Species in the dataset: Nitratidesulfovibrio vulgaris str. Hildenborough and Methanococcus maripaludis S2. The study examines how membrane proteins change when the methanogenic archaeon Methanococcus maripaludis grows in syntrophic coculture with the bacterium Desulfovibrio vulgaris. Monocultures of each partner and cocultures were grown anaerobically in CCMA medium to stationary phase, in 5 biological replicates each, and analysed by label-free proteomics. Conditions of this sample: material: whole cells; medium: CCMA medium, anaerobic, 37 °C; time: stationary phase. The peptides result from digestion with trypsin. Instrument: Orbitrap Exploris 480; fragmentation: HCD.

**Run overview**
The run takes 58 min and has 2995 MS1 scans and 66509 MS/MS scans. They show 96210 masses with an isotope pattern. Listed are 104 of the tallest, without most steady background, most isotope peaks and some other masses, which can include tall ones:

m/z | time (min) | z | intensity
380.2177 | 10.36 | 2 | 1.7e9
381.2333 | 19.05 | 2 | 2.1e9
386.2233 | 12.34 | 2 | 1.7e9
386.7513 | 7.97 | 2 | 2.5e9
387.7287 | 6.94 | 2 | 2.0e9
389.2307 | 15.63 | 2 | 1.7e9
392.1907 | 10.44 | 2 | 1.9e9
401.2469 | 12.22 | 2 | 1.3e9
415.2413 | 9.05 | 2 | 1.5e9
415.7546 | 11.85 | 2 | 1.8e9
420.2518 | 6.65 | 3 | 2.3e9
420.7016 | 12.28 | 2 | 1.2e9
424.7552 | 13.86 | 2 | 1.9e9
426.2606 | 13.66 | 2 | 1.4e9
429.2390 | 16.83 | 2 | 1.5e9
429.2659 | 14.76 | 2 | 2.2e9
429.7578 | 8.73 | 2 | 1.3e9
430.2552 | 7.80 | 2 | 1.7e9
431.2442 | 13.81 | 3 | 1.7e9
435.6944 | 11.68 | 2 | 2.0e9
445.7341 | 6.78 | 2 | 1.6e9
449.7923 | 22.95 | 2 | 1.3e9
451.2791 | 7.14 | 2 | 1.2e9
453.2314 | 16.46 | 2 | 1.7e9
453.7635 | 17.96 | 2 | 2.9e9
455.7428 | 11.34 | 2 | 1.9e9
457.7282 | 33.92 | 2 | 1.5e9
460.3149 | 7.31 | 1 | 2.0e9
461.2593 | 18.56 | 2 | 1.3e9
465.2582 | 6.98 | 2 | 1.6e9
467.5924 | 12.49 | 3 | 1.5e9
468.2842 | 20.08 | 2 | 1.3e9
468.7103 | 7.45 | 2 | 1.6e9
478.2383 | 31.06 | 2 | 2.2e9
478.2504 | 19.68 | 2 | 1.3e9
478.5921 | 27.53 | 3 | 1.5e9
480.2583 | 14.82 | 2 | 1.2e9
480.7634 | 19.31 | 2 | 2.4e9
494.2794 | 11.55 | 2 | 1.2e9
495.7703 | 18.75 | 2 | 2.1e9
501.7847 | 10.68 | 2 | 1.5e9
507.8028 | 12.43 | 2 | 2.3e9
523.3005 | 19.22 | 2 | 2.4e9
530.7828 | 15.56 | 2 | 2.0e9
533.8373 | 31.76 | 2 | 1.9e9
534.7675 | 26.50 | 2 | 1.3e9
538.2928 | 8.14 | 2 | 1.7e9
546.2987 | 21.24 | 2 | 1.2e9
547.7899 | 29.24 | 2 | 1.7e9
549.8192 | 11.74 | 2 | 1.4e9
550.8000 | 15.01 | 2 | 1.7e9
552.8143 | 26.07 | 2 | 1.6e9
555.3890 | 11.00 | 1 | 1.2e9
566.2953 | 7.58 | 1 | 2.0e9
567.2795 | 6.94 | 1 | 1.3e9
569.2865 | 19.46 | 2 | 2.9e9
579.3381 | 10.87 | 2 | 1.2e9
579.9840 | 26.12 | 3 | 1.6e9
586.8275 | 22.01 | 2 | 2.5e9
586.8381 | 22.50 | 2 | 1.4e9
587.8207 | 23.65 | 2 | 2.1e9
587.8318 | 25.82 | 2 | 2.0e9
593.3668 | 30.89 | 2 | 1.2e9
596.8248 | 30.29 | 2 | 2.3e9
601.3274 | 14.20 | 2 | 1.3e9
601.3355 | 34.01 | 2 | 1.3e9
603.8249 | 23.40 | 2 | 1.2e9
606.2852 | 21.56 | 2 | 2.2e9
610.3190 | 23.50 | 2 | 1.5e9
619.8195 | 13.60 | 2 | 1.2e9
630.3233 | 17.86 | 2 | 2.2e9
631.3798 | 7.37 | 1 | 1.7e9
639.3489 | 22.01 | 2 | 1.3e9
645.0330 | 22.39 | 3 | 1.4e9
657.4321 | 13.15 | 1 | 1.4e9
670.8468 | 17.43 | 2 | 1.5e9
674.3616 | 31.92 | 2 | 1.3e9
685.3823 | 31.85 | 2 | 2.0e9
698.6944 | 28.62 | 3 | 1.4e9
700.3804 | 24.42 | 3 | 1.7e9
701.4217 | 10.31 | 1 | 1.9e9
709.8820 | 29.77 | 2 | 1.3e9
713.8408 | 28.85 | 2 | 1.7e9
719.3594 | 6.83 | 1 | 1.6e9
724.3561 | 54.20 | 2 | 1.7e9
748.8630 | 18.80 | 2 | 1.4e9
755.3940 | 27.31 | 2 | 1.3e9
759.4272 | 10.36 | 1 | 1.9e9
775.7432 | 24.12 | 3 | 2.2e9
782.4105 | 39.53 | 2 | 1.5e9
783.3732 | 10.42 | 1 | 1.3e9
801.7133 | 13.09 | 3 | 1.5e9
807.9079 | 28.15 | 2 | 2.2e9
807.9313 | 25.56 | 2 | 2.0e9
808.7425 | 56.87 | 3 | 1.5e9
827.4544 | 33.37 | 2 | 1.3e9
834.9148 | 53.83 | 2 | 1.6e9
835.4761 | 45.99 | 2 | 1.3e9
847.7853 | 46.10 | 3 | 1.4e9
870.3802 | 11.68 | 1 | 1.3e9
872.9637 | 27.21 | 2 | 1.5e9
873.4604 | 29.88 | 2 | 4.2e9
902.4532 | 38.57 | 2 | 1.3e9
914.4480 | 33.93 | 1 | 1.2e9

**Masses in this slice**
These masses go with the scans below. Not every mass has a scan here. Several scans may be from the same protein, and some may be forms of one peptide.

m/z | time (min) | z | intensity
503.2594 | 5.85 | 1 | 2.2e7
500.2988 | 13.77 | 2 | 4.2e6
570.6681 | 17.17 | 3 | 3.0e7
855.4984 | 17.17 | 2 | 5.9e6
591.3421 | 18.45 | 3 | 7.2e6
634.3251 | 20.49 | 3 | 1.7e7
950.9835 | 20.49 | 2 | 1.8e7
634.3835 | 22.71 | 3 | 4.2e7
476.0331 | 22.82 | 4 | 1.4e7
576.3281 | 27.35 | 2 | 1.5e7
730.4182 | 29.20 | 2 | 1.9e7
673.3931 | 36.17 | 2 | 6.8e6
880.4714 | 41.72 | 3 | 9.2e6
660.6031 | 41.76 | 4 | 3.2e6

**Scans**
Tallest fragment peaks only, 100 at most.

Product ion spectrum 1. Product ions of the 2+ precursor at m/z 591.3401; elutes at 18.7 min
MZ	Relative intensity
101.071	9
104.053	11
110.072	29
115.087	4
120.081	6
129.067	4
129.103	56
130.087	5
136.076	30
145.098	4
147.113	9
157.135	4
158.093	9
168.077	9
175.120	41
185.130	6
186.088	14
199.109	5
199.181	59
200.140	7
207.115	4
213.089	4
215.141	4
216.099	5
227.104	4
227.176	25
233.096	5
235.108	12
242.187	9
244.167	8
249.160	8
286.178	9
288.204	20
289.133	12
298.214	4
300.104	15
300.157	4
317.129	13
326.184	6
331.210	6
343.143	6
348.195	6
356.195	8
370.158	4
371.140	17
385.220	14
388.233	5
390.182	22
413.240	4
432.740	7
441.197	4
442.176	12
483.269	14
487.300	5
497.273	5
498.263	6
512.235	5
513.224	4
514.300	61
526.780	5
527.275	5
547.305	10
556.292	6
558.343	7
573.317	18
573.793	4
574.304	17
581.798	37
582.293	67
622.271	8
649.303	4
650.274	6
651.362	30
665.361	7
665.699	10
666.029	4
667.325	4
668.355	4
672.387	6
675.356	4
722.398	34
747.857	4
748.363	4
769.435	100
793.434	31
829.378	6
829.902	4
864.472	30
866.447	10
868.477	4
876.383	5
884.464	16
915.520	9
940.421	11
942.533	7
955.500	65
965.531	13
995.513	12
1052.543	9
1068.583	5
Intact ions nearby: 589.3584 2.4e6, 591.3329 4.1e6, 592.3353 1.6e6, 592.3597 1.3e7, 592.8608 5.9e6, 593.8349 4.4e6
Matches:
* IIADPNAVVNR, 0.99
From: L-aspartate dehydrogenase (nadX, Q6LZ92, Methanococcus maripaludis)
Matched peaks: y1-NH3 (158.093); y1 (175.120); a2 (199.181); b2 (227.176); b3 (298.214); IAD internal (300.157); y7 2+ (385.220); y3 (388.233); b4 (413.240); y4 (487.300); y5 (558.343); y6 (672.387); y7 (769.435); y8-H2O (866.447); y8 (884.464); y9 (955.500); y10 (1068.583)

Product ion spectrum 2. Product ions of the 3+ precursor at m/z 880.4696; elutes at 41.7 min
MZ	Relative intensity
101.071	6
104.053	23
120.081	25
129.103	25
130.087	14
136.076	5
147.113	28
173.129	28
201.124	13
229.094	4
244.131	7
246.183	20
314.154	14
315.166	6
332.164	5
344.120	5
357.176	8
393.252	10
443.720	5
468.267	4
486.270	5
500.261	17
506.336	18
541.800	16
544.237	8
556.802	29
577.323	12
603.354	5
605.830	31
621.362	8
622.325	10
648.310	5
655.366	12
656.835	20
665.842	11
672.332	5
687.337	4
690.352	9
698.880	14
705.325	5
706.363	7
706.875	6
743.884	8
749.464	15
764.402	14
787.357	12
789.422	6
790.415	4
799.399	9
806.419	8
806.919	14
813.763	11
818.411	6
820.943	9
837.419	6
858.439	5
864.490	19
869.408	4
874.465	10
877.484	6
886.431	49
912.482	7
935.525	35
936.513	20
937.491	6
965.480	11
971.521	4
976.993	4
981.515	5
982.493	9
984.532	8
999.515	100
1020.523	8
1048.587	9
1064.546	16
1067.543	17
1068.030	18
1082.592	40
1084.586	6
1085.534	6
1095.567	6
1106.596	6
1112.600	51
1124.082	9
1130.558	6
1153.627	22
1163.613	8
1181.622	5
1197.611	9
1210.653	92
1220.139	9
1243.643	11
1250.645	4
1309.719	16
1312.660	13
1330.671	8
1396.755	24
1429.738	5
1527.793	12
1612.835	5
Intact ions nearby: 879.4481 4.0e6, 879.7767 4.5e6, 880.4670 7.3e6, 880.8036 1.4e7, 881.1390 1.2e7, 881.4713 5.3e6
Matches:
* SLNNDKDVIIMSVGAFADKDLFVK, 0.99
From: L-aspartate dehydrogenase (nadX, Q6LZ92, Methanococcus maripaludis)
Matched peaks: immonium M (104.053); immonium F (120.081); y1-H2O (129.103); y1-NH3 (130.087); y1 (147.113); a2 (173.129); b2 (201.124); NN internal (229.094); DK internal (244.131); y2 (246.183); IMS-H2O internal (314.154); b3 (315.166); IMS internal (332.164); NND internal (344.120); y3 (393.252); b8 2+ (443.720); y8 2+ (468.267); b9 2+ (500.261); y4 (506.336); y9 2+ (541.800); b5 (544.237); b10 2+ (556.802); y10 2+ (577.323); y5-H2O (603.354); y11 2+ (605.830); y5 (621.362); b11 2+ (622.325); y12 2+ (655.366); b12-H2O 2+ (656.835); b12 2+ (665.842); b6 (672.332); y13 2+ (698.880); b13-H2O 2+ (706.363); b14 2+ (743.884); y6 (749.464); y14 2+ (764.402); b7 (787.357); y22 3+ (813.763); y15 2+ (820.943); a8 (858.439); y7 (864.490); b8-NH3 (869.408); p-H2O 3+ (874.465); y16 2+ (877.484); b8 (886.431); y8 (935.525); a9 (971.521); b9-H2O (981.515); b9-NH3 (982.493); y18 2+ (984.532); b9 (999.515); y19 2+ (1048.587); b20 2+ (1067.543); y9 (1082.592); b10-NH3 (1095.567); b10 (1112.600); b21 2+ (1124.082); y10 (1153.627); b22 2+ (1197.611); y11 (1210.653); y22 2+ (1220.139); b11 (1243.643); y12 (1309.719); b12-H2O (1312.660); b12 (1330.671); y13 (1396.755); b13 (1429.738); y14 (1527.793)

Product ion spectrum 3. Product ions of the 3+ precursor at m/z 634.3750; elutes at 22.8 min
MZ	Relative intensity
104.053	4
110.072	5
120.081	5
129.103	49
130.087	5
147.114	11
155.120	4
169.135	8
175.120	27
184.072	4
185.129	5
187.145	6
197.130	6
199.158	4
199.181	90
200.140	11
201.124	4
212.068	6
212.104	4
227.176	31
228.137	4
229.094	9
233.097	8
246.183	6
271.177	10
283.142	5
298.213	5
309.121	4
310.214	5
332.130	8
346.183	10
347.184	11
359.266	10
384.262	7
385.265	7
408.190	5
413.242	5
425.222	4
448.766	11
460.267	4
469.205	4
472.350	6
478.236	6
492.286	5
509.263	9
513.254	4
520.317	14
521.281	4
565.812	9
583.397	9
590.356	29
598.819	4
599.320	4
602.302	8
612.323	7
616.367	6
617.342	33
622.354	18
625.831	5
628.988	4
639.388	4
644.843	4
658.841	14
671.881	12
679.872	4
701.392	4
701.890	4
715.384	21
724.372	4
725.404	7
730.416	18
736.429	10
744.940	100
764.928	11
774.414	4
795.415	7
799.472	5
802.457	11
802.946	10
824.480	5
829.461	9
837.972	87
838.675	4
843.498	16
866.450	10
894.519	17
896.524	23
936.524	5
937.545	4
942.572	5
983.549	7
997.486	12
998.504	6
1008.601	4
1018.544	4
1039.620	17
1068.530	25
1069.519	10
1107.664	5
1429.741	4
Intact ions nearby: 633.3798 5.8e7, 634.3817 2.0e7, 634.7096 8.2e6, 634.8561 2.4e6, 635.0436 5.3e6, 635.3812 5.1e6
Compared with scan 1, this peptide measures about 719.44 Da heavier. The peaks in common include that scan's b2, b3 and b4. Moved by the same mass, divided by the ion's charge: scan 1's y3 to 1107.664 (y9 here), y7 2+ to 744.940 (y13 2+ here).
Matches:
* IIADPNAVVNRHEILVK, 0.99
From: L-aspartate dehydrogenase (nadX, Q6LZ92, Methanococcus maripaludis)
Matched peaks: immonium H (110.072); y1-H2O (129.103); y1-NH3 (130.087); y1 (147.114); a2 (199.181); b2 (227.176); y2 (246.183); PNA internal (283.142); b3 (298.213); y3 (359.266); b4 (413.242); y4 (472.350); b5-H2O (492.286); y11 2+ (639.388); b13 2+ (715.384); y13-NH3 2+ (736.429); y13 2+ (744.940); y14 2+ (802.457); y15-NH3 2+ (829.461); y15 2+ (837.972); y16 2+ (894.519); y8 (1008.601); y9 (1107.664); b13 (1429.741)
Likely interfering peptide: AKAMAAFVMAEK (2+), giving b2 (200.140); b3 (271.177); y4 (478.236); y6 (724.372); y7 (795.415); y8 (866.450); y9 (997.486); y10 (1068.530)

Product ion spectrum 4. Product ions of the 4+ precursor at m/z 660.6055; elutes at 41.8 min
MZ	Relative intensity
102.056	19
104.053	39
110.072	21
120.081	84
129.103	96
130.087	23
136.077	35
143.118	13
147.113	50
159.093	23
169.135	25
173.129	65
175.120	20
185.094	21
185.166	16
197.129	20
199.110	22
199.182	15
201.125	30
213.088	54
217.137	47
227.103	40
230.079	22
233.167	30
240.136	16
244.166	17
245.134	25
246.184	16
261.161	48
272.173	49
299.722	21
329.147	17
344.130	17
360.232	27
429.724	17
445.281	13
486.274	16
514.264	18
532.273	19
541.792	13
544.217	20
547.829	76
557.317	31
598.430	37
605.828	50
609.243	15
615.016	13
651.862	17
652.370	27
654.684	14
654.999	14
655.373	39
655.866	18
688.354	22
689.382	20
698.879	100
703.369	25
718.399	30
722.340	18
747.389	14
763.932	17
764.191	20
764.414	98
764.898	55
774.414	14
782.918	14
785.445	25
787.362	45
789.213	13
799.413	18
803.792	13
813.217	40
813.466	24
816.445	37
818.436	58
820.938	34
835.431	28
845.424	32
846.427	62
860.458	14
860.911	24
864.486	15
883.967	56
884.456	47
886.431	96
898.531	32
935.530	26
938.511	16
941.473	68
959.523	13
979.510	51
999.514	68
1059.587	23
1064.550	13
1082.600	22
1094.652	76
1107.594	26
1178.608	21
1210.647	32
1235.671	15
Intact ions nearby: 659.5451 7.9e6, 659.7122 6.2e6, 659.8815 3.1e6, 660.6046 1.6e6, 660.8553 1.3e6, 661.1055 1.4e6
The same neutral mass as scan 2, in a different charge state and at about the same time. The peaks in common include scan 2's y8, y9, y9 2+, y11, y11 2+, y12 2+, y13 2+ and y15 2+.
Matches:
* SLNNDKDVIIMSVGAFADKDLFVK, 0.99
From: L-aspartate dehydrogenase (nadX, Q6LZ92, Methanococcus maripaludis)
Matched peaks: immonium M (104.053); immonium F (120.081); y1-H2O (129.103); y1-NH3 (130.087); y1 (147.113); a2 (173.129); y3 2+ (197.129); b2 (201.125); y2 (246.184); LFV internal (360.232); y9 2+ (541.792); y11 2+ (605.828); y12 2+ (655.373); y13 2+ (698.879); b7 (787.362); y15 2+ (820.938); y7 (864.486); b8 (886.431); y8 (935.530); b9 (999.514); y9 (1082.600); y11 (1210.647)

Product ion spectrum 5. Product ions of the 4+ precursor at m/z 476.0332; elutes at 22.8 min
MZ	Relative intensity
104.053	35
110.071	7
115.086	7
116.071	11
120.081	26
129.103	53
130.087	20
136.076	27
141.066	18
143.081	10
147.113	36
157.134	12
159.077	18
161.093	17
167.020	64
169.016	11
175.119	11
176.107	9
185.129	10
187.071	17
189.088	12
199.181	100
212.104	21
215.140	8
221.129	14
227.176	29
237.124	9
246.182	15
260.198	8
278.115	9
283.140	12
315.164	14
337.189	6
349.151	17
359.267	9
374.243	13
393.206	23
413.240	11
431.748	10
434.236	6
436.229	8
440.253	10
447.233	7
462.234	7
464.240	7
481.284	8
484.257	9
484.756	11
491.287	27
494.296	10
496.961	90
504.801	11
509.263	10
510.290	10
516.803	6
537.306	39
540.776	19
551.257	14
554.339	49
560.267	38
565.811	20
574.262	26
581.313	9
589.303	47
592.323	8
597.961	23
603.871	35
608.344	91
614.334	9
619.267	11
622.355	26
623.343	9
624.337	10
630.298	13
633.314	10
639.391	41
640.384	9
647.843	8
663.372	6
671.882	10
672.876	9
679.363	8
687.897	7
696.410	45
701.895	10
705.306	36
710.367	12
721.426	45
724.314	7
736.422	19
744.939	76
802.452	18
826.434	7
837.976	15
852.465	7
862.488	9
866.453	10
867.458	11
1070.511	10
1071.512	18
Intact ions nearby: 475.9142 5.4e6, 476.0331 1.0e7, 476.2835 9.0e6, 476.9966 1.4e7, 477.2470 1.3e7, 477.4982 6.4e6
The same neutral mass as scan 3, at another charge and at about the same time. Shared peaks include scan 3's b4, y1, y2, y3, y11 2+, y13 2+, y14 2+ and y15 2+.
Matches:
* IIADPNAVVNRHEILVK, 0.99
From: L-aspartate dehydrogenase (nadX, Q6LZ92, Methanococcus maripaludis)
Matched peaks: immonium H (110.071); y1-H2O (129.103); y1-NH3 (130.087); y1 (147.113); a2 (199.181); b2 (227.176); y2 (246.182); PNA internal (283.140); y3 (359.267); b4 (413.240); y13 3+ (496.961); y8 2+ (504.801); b5 (510.290); y9 2+ (554.339); y10 2+ (603.871); b6 (624.337); y11 2+ (639.391); y12-NH3 2+ (687.897); y12 2+ (696.410); y6-NH3 (721.426); y13-NH3 2+ (736.422); y13 2+ (744.939); y14 2+ (802.452); y15 2+ (837.976)
Likely interfering peptide: MKQDAMLAYNLK (3+), giving y2 (260.198); y3 (374.243); y4 (537.306); y5 (608.344); b6 (705.306); y7 (852.465)

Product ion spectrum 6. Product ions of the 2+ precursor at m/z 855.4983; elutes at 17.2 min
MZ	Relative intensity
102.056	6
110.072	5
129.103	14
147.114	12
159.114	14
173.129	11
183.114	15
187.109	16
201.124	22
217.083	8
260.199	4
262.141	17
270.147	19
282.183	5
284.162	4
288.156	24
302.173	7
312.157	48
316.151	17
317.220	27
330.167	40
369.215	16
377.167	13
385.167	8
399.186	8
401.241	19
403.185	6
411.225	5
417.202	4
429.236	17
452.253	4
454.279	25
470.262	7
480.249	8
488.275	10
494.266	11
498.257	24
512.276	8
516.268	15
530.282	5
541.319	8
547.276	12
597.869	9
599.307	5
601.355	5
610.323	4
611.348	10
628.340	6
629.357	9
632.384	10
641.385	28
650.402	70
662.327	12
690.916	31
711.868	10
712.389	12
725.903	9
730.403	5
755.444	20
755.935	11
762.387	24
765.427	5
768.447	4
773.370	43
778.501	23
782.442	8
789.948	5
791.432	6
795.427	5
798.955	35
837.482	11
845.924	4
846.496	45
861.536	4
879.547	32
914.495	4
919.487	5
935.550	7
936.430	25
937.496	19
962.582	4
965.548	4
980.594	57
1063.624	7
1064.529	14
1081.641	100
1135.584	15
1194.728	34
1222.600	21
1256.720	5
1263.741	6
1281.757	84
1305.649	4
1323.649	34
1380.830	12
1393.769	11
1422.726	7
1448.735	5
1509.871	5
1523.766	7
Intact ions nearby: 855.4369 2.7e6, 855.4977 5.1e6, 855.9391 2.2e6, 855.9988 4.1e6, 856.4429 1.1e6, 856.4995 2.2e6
Matches:
* ISEVSLTTTKPVHGLK, 0.99
From: L-aspartate dehydrogenase (nadX, Q6LZ92, Methanococcus maripaludis)
Matched peaks: immonium E (102.056); immonium H (110.072); y1-H2O (129.103); y1 (147.114); VS-CO internal (159.114); a2 (173.129); b2-H2O (183.114); VS internal (187.109); b2 (201.124); SE internal (217.083); y2 (260.199); a3 (302.173); b3-H2O (312.157); SEV internal (316.151); y3 (317.220); b3 (330.167); a4 (401.241); SEVS internal (403.185); b4-H2O (411.225); b4 (429.236); y4 (454.279); a5 (488.275); b5-H2O (498.257); b5 (516.268); y10 2+ (541.319); y11 2+ (597.869); a6 (601.355); b6-H2O (611.348); b6 (629.357); y12-H2O 2+ (632.384); y12 2+ (641.385); y6 (650.402); y13 2+ (690.916); b7-H2O (712.389); b14 2+ (725.903); b7 (730.403); y14 2+ (755.444); y7 (778.501); b15 2+ (782.442); y15-H2O 2+ (789.948); y15 2+ (798.955); p-H2O 2+ (846.496); y8-H2O (861.536); y8 (879.547); b9-H2O (914.495); y9-H2O (962.582); y9 (980.594); y10-H2O (1063.624); y10 (1081.641); y11 (1194.728); b12 (1256.720); y12-H2O (1263.741); y12 (1281.757); y13 (1380.830); b13 (1393.769); y14 (1509.871)

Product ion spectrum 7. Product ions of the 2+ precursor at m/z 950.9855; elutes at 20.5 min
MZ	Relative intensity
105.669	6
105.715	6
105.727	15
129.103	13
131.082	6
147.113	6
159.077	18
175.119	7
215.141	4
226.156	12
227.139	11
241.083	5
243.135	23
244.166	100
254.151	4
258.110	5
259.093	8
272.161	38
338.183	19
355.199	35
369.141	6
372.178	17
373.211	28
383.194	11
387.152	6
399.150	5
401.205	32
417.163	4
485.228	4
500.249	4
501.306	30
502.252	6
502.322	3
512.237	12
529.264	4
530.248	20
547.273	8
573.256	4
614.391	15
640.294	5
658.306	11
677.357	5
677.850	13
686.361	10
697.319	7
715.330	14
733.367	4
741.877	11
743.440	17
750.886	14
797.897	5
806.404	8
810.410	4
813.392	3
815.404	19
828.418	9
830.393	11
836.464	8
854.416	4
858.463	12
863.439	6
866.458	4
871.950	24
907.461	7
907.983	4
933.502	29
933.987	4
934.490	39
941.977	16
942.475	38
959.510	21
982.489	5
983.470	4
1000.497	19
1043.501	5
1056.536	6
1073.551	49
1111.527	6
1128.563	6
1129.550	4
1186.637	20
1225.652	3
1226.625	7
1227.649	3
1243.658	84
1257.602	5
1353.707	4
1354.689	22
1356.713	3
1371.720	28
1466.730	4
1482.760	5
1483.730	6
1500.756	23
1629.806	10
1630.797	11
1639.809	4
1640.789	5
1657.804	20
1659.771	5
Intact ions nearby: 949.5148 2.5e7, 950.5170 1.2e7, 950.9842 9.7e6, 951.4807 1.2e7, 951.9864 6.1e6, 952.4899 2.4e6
Matches:
* SALEEQGLNTDEIKEPK, 0.99
From: L-aspartate dehydrogenase (nadX, Q6LZ92, Methanococcus maripaludis)
Matched peaks: y1-H2O (129.103); a2 (131.082); y1 (147.113); b2 (159.077); LE-CO internal (215.141); y2-H2O (226.156); y2-NH3 (227.139); EE-H2O internal (241.083); LE internal (243.135); y2 (244.166); b3-H2O (254.151); EQ internal (258.110); EE internal (259.093); b3 (272.161); y3-H2O (355.199); EEQ-H2O internal (369.141); LEE internal (372.178); y3 (373.211); b4-H2O (383.194); EEQ internal (387.152); b4 (401.205); y4 (501.306); a5 (502.252); b5-H2O (512.237); b5 (530.248); y5 (614.391); b6-H2O (640.294); b6 (658.306); y12-H2O 2+ (677.357); y12-NH3 2+ (677.850); y12 2+ (686.361); b7-H2O (697.319); b7 (715.330); y13-H2O 2+ (741.877); y6 (743.440); y13 2+ (750.886); y14-H2O 2+ (806.404); b8-H2O (810.410); y14 2+ (815.404); b8 (828.418); y7 (858.463); y15-NH3 2+ (863.439); y15 2+ (871.950); y16 2+ (907.461); p-H2O 2+ (941.977); p-NH3 2+ (942.475); y8 (959.510); b10 (1043.501); y9-NH3 (1056.536); y9 (1073.551); y10 (1186.637); y11-H2O (1225.652); y11-NH3 (1226.625); y11 (1243.658); y12-H2O (1353.707); y12-NH3 (1354.689); y12 (1371.720); y13-H2O (1482.760); y13-NH3 (1483.730); y13 (1500.756); y14 (1629.806); y14 iso1 (1630.797); b15-H2O (1639.809); b15-NH3 (1640.789); b15 (1657.804)

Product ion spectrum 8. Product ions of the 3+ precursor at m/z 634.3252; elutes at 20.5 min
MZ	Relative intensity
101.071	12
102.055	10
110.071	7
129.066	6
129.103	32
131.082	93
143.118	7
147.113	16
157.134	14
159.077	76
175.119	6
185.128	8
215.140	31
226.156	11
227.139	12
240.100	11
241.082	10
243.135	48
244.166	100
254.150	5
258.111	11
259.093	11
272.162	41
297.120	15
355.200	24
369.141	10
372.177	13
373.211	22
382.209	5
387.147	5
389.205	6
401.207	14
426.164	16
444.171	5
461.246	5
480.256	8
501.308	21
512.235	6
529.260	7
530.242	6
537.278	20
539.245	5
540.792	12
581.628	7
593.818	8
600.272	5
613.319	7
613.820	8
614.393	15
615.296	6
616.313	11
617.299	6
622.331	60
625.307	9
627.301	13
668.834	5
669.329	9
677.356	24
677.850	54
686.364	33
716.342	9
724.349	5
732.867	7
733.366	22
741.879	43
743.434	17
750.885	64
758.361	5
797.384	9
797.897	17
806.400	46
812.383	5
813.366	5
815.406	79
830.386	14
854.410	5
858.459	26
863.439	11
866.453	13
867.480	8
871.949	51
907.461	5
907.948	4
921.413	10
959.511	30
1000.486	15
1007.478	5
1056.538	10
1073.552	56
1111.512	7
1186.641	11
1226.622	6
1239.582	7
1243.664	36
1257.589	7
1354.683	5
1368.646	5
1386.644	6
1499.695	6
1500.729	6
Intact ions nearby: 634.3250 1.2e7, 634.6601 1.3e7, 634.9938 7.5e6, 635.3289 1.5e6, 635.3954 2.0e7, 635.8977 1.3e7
The same neutral mass as scan 7, in a different charge state and at about the same time. The peaks in common include scan 7's y9, y10, y11, y12 2+, y13 2+, y14 2+, y15 2+ and y16 2+.
Matches:
* SALEEQGLNTDEIKEPK, 0.99
From: L-aspartate dehydrogenase (nadX, Q6LZ92, Methanococcus maripaludis)
Matched peaks: immonium Q (101.071); immonium E (102.055); y1-H2O (129.103); a2 (131.082); y1 (147.113); AL-CO internal (157.134); b2 (159.077); AL internal (185.128); LE-CO internal (215.140); y2-H2O (226.156); y2-NH3 (227.139); EQ-H2O internal (240.100); EE-H2O internal (241.082); LE internal (243.135); y2 (244.166); b3-H2O (254.150); EQ internal (258.111); EE internal (259.093); b3 (272.162); y3-H2O (355.200); LEE internal (372.177); y3 (373.211); b4 (401.207); EEQG internal (444.171); y8 2+ (480.256); y4 (501.308); b5-H2O (512.235); b5 (530.242); y9 2+ (537.278); y10 2+ (593.818); y11-H2O 2+ (613.319); y11-NH3 2+ (613.820); y5 (614.393); y11 2+ (622.331); y12-H2O 2+ (677.356); y12-NH3 2+ (677.850); y12 2+ (686.364); y13-H2O 2+ (741.879); y6 (743.434); y13 2+ (750.885); y14-H2O 2+ (806.400); y14 2+ (815.406); y7 (858.459); y15-NH3 2+ (863.439); y15 2+ (871.949); y16 2+ (907.461); y8 (959.511); y9-NH3 (1056.538); y9 (1073.552); y10 (1186.641); y11-NH3 (1226.622); y11 (1243.664); y12-NH3 (1354.683)

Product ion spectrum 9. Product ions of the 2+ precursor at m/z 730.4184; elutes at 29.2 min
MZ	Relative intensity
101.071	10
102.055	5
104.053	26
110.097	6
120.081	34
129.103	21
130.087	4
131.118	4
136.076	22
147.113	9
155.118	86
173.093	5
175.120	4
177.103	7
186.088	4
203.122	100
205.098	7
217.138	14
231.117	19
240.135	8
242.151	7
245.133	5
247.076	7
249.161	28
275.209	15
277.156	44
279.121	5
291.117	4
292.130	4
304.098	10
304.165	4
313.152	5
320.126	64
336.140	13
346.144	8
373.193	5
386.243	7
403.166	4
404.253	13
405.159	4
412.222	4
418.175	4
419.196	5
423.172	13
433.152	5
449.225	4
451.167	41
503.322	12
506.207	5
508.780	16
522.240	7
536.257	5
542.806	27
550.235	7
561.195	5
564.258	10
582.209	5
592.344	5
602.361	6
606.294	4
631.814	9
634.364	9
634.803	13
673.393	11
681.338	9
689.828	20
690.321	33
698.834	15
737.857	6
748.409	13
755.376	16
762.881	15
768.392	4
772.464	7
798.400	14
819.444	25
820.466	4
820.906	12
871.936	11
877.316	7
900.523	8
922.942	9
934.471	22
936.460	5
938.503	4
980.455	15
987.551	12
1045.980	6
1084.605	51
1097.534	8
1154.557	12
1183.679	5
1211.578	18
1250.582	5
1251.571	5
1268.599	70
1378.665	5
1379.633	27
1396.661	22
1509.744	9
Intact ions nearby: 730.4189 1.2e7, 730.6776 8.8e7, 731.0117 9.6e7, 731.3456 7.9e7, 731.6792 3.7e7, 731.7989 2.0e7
Matches:
* IYVPSGAVAGIDAVK, 0.99
From: L-aspartate dehydrogenase (nadX, Q6LZ92, Methanococcus maripaludis)
Matched peaks: y1-H2O (129.103); y1-NH3 (130.087); immonium Y (136.076); y1 (147.113); a2 (249.161); b2 (277.156); y12 2+ (542.806); y13 2+ (592.344); y6 (602.361); y7 (673.393); y8 (772.464); y10 (900.523); y11 (987.551); y12 (1084.605); y13 (1183.679)
Likely interfering peptide: VMDGFMIQGGGYDANMVEKK (3+), giving b2 (231.117); y2 (275.209); b3 (346.144); b4 (403.166); y3 (404.253); y4 (503.322); b5 (550.235); y5 (634.364); y6 (748.409); y7 (819.444); y8 (934.471); y9 (1097.534); y10 (1154.557); y11 (1211.578); y12 (1268.599); y13 (1396.661); y14 (1509.744)

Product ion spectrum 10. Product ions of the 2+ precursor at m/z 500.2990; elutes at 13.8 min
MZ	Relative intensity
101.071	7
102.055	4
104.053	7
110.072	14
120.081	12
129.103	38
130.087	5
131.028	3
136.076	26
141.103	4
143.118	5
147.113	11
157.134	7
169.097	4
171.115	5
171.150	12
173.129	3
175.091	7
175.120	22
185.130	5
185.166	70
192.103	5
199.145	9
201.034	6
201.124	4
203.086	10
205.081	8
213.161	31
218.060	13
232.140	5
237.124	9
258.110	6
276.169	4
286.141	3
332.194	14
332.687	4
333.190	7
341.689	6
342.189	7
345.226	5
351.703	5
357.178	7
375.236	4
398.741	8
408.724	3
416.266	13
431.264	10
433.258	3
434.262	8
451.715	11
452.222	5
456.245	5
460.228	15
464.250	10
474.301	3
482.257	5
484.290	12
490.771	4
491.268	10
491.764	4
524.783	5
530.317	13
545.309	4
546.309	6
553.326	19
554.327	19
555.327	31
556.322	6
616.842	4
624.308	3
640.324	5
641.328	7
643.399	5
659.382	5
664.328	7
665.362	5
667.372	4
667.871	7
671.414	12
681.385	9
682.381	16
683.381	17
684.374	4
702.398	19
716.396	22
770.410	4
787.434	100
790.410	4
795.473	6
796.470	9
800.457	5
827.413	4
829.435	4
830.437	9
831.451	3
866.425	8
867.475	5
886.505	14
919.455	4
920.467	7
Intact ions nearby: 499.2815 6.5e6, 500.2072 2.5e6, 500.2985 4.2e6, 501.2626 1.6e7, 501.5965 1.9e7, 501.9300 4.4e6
Matches:
* IVAGEVVNAK, 0.99
From: Bifunctional enzyme IspD/IspF (ispDF, Q72C30, Nitratidesulfovibrio vulgaris)
Matched peaks: immonium E (102.055); y1-H2O (129.103); y1-NH3 (130.087); y1 (147.113); a2 (185.166); y2-NH3 (201.124); b2 (213.161); AGE internal (258.110); GEV internal (286.141); y3 (332.194); VAGE internal (357.178); y4 (431.264); y6 (659.382); y7 (716.396); y8-NH3 (770.410); y8 (787.434); y9 (886.505)
Likely interfering peptide: MALQHAIGR (2+), giving y1 (175.120); b2 (203.086); y2 (232.140); y3 (345.226); y4 (416.266); y5 (553.326); y6 (681.385)

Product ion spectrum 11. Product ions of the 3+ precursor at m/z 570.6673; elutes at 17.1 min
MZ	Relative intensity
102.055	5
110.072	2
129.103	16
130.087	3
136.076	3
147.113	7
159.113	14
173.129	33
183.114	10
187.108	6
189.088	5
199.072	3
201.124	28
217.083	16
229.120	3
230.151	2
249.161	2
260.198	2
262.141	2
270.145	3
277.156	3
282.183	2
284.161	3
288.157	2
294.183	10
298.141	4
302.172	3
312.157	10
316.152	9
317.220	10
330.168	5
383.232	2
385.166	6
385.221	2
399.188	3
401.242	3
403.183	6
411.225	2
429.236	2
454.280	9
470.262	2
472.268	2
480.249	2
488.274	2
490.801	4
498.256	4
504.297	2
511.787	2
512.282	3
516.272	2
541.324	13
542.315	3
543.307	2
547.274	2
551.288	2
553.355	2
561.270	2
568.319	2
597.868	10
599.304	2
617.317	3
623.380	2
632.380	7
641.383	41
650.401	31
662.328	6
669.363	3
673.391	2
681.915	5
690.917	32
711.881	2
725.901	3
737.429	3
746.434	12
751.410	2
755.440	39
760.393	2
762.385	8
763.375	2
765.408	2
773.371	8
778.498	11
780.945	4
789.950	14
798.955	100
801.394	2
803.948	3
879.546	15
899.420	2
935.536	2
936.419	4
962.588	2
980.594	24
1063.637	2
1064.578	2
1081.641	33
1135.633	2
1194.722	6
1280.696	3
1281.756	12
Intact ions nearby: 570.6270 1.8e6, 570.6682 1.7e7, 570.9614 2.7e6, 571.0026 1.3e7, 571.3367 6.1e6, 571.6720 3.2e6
The same neutral mass as scan 6, at another charge and at about the same time. Recurring here: that scan's y10 2+, y11, y11 2+, y12, y12 2+, y13 2+, y14 2+ and y15 2+.
Matches:
* ISEVSLTTTKPVHGLK, 0.99
From: L-aspartate dehydrogenase (nadX, Q6LZ92, Methanococcus maripaludis)
Matched peaks: immonium E (102.055); immonium H (110.072); y1-H2O (129.103); y1-NH3 (130.087); y1 (147.113); y3 2+ (159.113); a2 (173.129); b2-H2O (183.114); VS internal (187.108); SE-CO internal (189.088); SE-H2O internal (199.072); b2 (201.124); SE internal (217.083); EV internal (229.120); TK internal (230.151); y2 (260.198); SEV-H2O internal (298.141); a3 (302.172); b3-H2O (312.157); SEV internal (316.152); y3 (317.220); b3 (330.168); a4 (401.242); SEVS internal (403.183); b4-H2O (411.225); b4 (429.236); y4 (454.280); a5 (488.274); y9 2+ (490.801); b5-H2O (498.256); PVHGL internal (504.297); b5 (516.272); y10 2+ (541.324); y11 2+ (597.868); y12-H2O 2+ (632.380); y12 2+ (641.383); y6 (650.401); y13-H2O 2+ (681.915); y13 2+ (690.917); b14 2+ (725.901); y14-H2O 2+ (746.434); y14 2+ (755.440); y7 (778.498); y15-H2O 2+ (789.950); y15 2+ (798.955); y8 (879.546); y9-H2O (962.588); y9 (980.594); y10-H2O (1063.637); y10 (1081.641); y11 (1194.722); y12 (1281.756)

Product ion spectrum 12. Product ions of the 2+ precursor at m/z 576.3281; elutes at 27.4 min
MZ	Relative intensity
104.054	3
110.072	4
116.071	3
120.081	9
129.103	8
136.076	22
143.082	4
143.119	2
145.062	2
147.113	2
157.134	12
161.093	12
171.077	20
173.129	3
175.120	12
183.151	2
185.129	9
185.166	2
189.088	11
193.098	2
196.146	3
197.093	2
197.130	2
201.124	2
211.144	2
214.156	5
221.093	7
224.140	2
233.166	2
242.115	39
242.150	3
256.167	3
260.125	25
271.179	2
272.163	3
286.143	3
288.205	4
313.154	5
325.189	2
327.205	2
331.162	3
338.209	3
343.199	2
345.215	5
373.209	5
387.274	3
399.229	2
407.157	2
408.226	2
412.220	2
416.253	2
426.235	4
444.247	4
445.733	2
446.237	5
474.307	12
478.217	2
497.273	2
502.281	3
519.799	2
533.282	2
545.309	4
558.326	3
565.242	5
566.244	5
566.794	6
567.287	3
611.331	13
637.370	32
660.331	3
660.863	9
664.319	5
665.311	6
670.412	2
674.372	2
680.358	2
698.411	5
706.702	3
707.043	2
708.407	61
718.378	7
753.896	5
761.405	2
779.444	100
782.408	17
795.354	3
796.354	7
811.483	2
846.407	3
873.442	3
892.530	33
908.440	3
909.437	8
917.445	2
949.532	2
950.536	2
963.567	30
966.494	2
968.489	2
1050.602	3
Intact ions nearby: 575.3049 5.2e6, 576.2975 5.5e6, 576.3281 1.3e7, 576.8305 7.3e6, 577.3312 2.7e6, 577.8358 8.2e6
Matches:
* TSALAAYSVIR, 0.99
From: L-aspartate dehydrogenase (nadX, Q6LZ92, Methanococcus maripaludis)
Matched peaks: immonium Y (136.076); AA internal (143.082); AL-CO internal (157.134); a2 (161.093); b2-H2O (171.077); y1 (175.120); AL internal (185.129); b2 (189.088); b3-H2O (242.115); ALA internal (256.167); b3 (260.125); y2-NH3 (271.179); SAL internal (272.163); y2 (288.205); ALAA internal (327.205); SALA internal (343.199); a4 (345.215); b4 (373.209); y3 (387.274); a5 (416.253); b5-H2O (426.235); b5 (444.247); y4 (474.307); b6-H2O (497.273); y5 (637.370); y6 (708.407); y7 (779.444); y8 (892.530); y9 (963.567); y10 (1050.602)

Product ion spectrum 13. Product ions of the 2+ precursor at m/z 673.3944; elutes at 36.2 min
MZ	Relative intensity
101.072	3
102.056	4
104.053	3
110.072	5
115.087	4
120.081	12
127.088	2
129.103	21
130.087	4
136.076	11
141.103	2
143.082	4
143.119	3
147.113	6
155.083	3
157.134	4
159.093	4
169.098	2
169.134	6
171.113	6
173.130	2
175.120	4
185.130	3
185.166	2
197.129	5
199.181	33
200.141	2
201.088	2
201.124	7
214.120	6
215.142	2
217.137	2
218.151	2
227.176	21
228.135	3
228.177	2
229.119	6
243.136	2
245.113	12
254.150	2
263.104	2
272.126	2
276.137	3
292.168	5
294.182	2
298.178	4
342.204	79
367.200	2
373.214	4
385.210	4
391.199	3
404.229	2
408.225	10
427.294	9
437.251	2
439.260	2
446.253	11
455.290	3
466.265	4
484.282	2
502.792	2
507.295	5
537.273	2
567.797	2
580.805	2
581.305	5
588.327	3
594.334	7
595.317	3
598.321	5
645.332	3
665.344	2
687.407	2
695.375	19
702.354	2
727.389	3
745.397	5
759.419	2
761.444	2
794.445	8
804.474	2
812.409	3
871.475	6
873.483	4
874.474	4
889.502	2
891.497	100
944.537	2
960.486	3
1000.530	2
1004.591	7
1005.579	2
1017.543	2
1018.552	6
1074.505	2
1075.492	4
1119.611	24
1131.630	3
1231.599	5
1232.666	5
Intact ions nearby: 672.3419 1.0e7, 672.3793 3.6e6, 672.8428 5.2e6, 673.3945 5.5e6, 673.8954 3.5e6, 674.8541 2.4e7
Matches:
* LLDLPVTSVNFK, 0.99
From: Bifunctional enzyme IspD/IspF (ispDF, Q72C30, Nitratidesulfovibrio vulgaris)
Matched peaks: immonium F (120.081); y1-H2O (129.103); y1-NH3 (130.087); y1 (147.113); PV-CO internal (169.134); VT-CO internal (173.130); PV internal (197.129); a2 (199.181); VT internal (201.124); VN internal (214.120); b2 (227.176); LD internal (229.119); y2 (294.182); PVT internal (298.178); b3 (342.204); PVTS internal (385.210); y3-NH3 (391.199); y3 (408.225); a4 (427.294); y8-H2O 2+ (437.251); LDLP internal (439.260); y8 2+ (446.253); b4 (455.290); PVTSV internal (484.282); y9 2+ (502.792); y4 (507.295); PVTSVN internal (598.321); y6 (695.375); y7 (794.445); y8-H2O (873.483); y8-NH3 (874.474); y8 (891.497); y9 (1004.591); y10 (1119.611)

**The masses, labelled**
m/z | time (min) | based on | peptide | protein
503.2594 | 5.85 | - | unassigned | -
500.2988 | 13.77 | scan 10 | IVAGEVVNAK | ispDF
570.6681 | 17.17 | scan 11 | ISEVSLTTTKPVHGLK | nadX
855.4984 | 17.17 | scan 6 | ISEVSLTTTKPVHGLK | nadX
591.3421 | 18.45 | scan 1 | IIADPNAVVNR | nadX
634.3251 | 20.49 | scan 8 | SALEEQGLNTDEIKEPK | nadX
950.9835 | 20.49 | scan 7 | SALEEQGLNTDEIKEPK | nadX
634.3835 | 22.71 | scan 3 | IIADPNAVVNRHEILVK | nadX
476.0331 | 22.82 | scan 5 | IIADPNAVVNRHEILVK | nadX
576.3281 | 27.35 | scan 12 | TSALAAYSVIR | nadX
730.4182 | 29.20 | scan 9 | IYVPSGAVAGIDAVK | nadX
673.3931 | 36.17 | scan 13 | LLDLPVTSVNFK | ispDF
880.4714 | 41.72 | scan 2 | SLNNDKDVIIMSVGAFADKDLFVK | nadX
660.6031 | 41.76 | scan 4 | SLNNDKDVIIMSVGAFADKDLFVK | nadX

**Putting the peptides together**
- Scans 1, 2, 3, 4, 5, 6, 7, 8, 9, 11 and 12: 7 peptides of L-aspartate dehydrogenase (nadX, Q6LZ92, Methanococcus maripaludis). These scans cover residues 83-106, 118-132, 139-171, 207-223 and 244-254 of its 267 residues.
- Scans 10 and 13: 2 peptides of Bifunctional enzyme IspD/IspF (ispDF, Q72C30, Nitratidesulfovibrio vulgaris). These scans cover residues 208-217 and 355-366 of its 395 residues.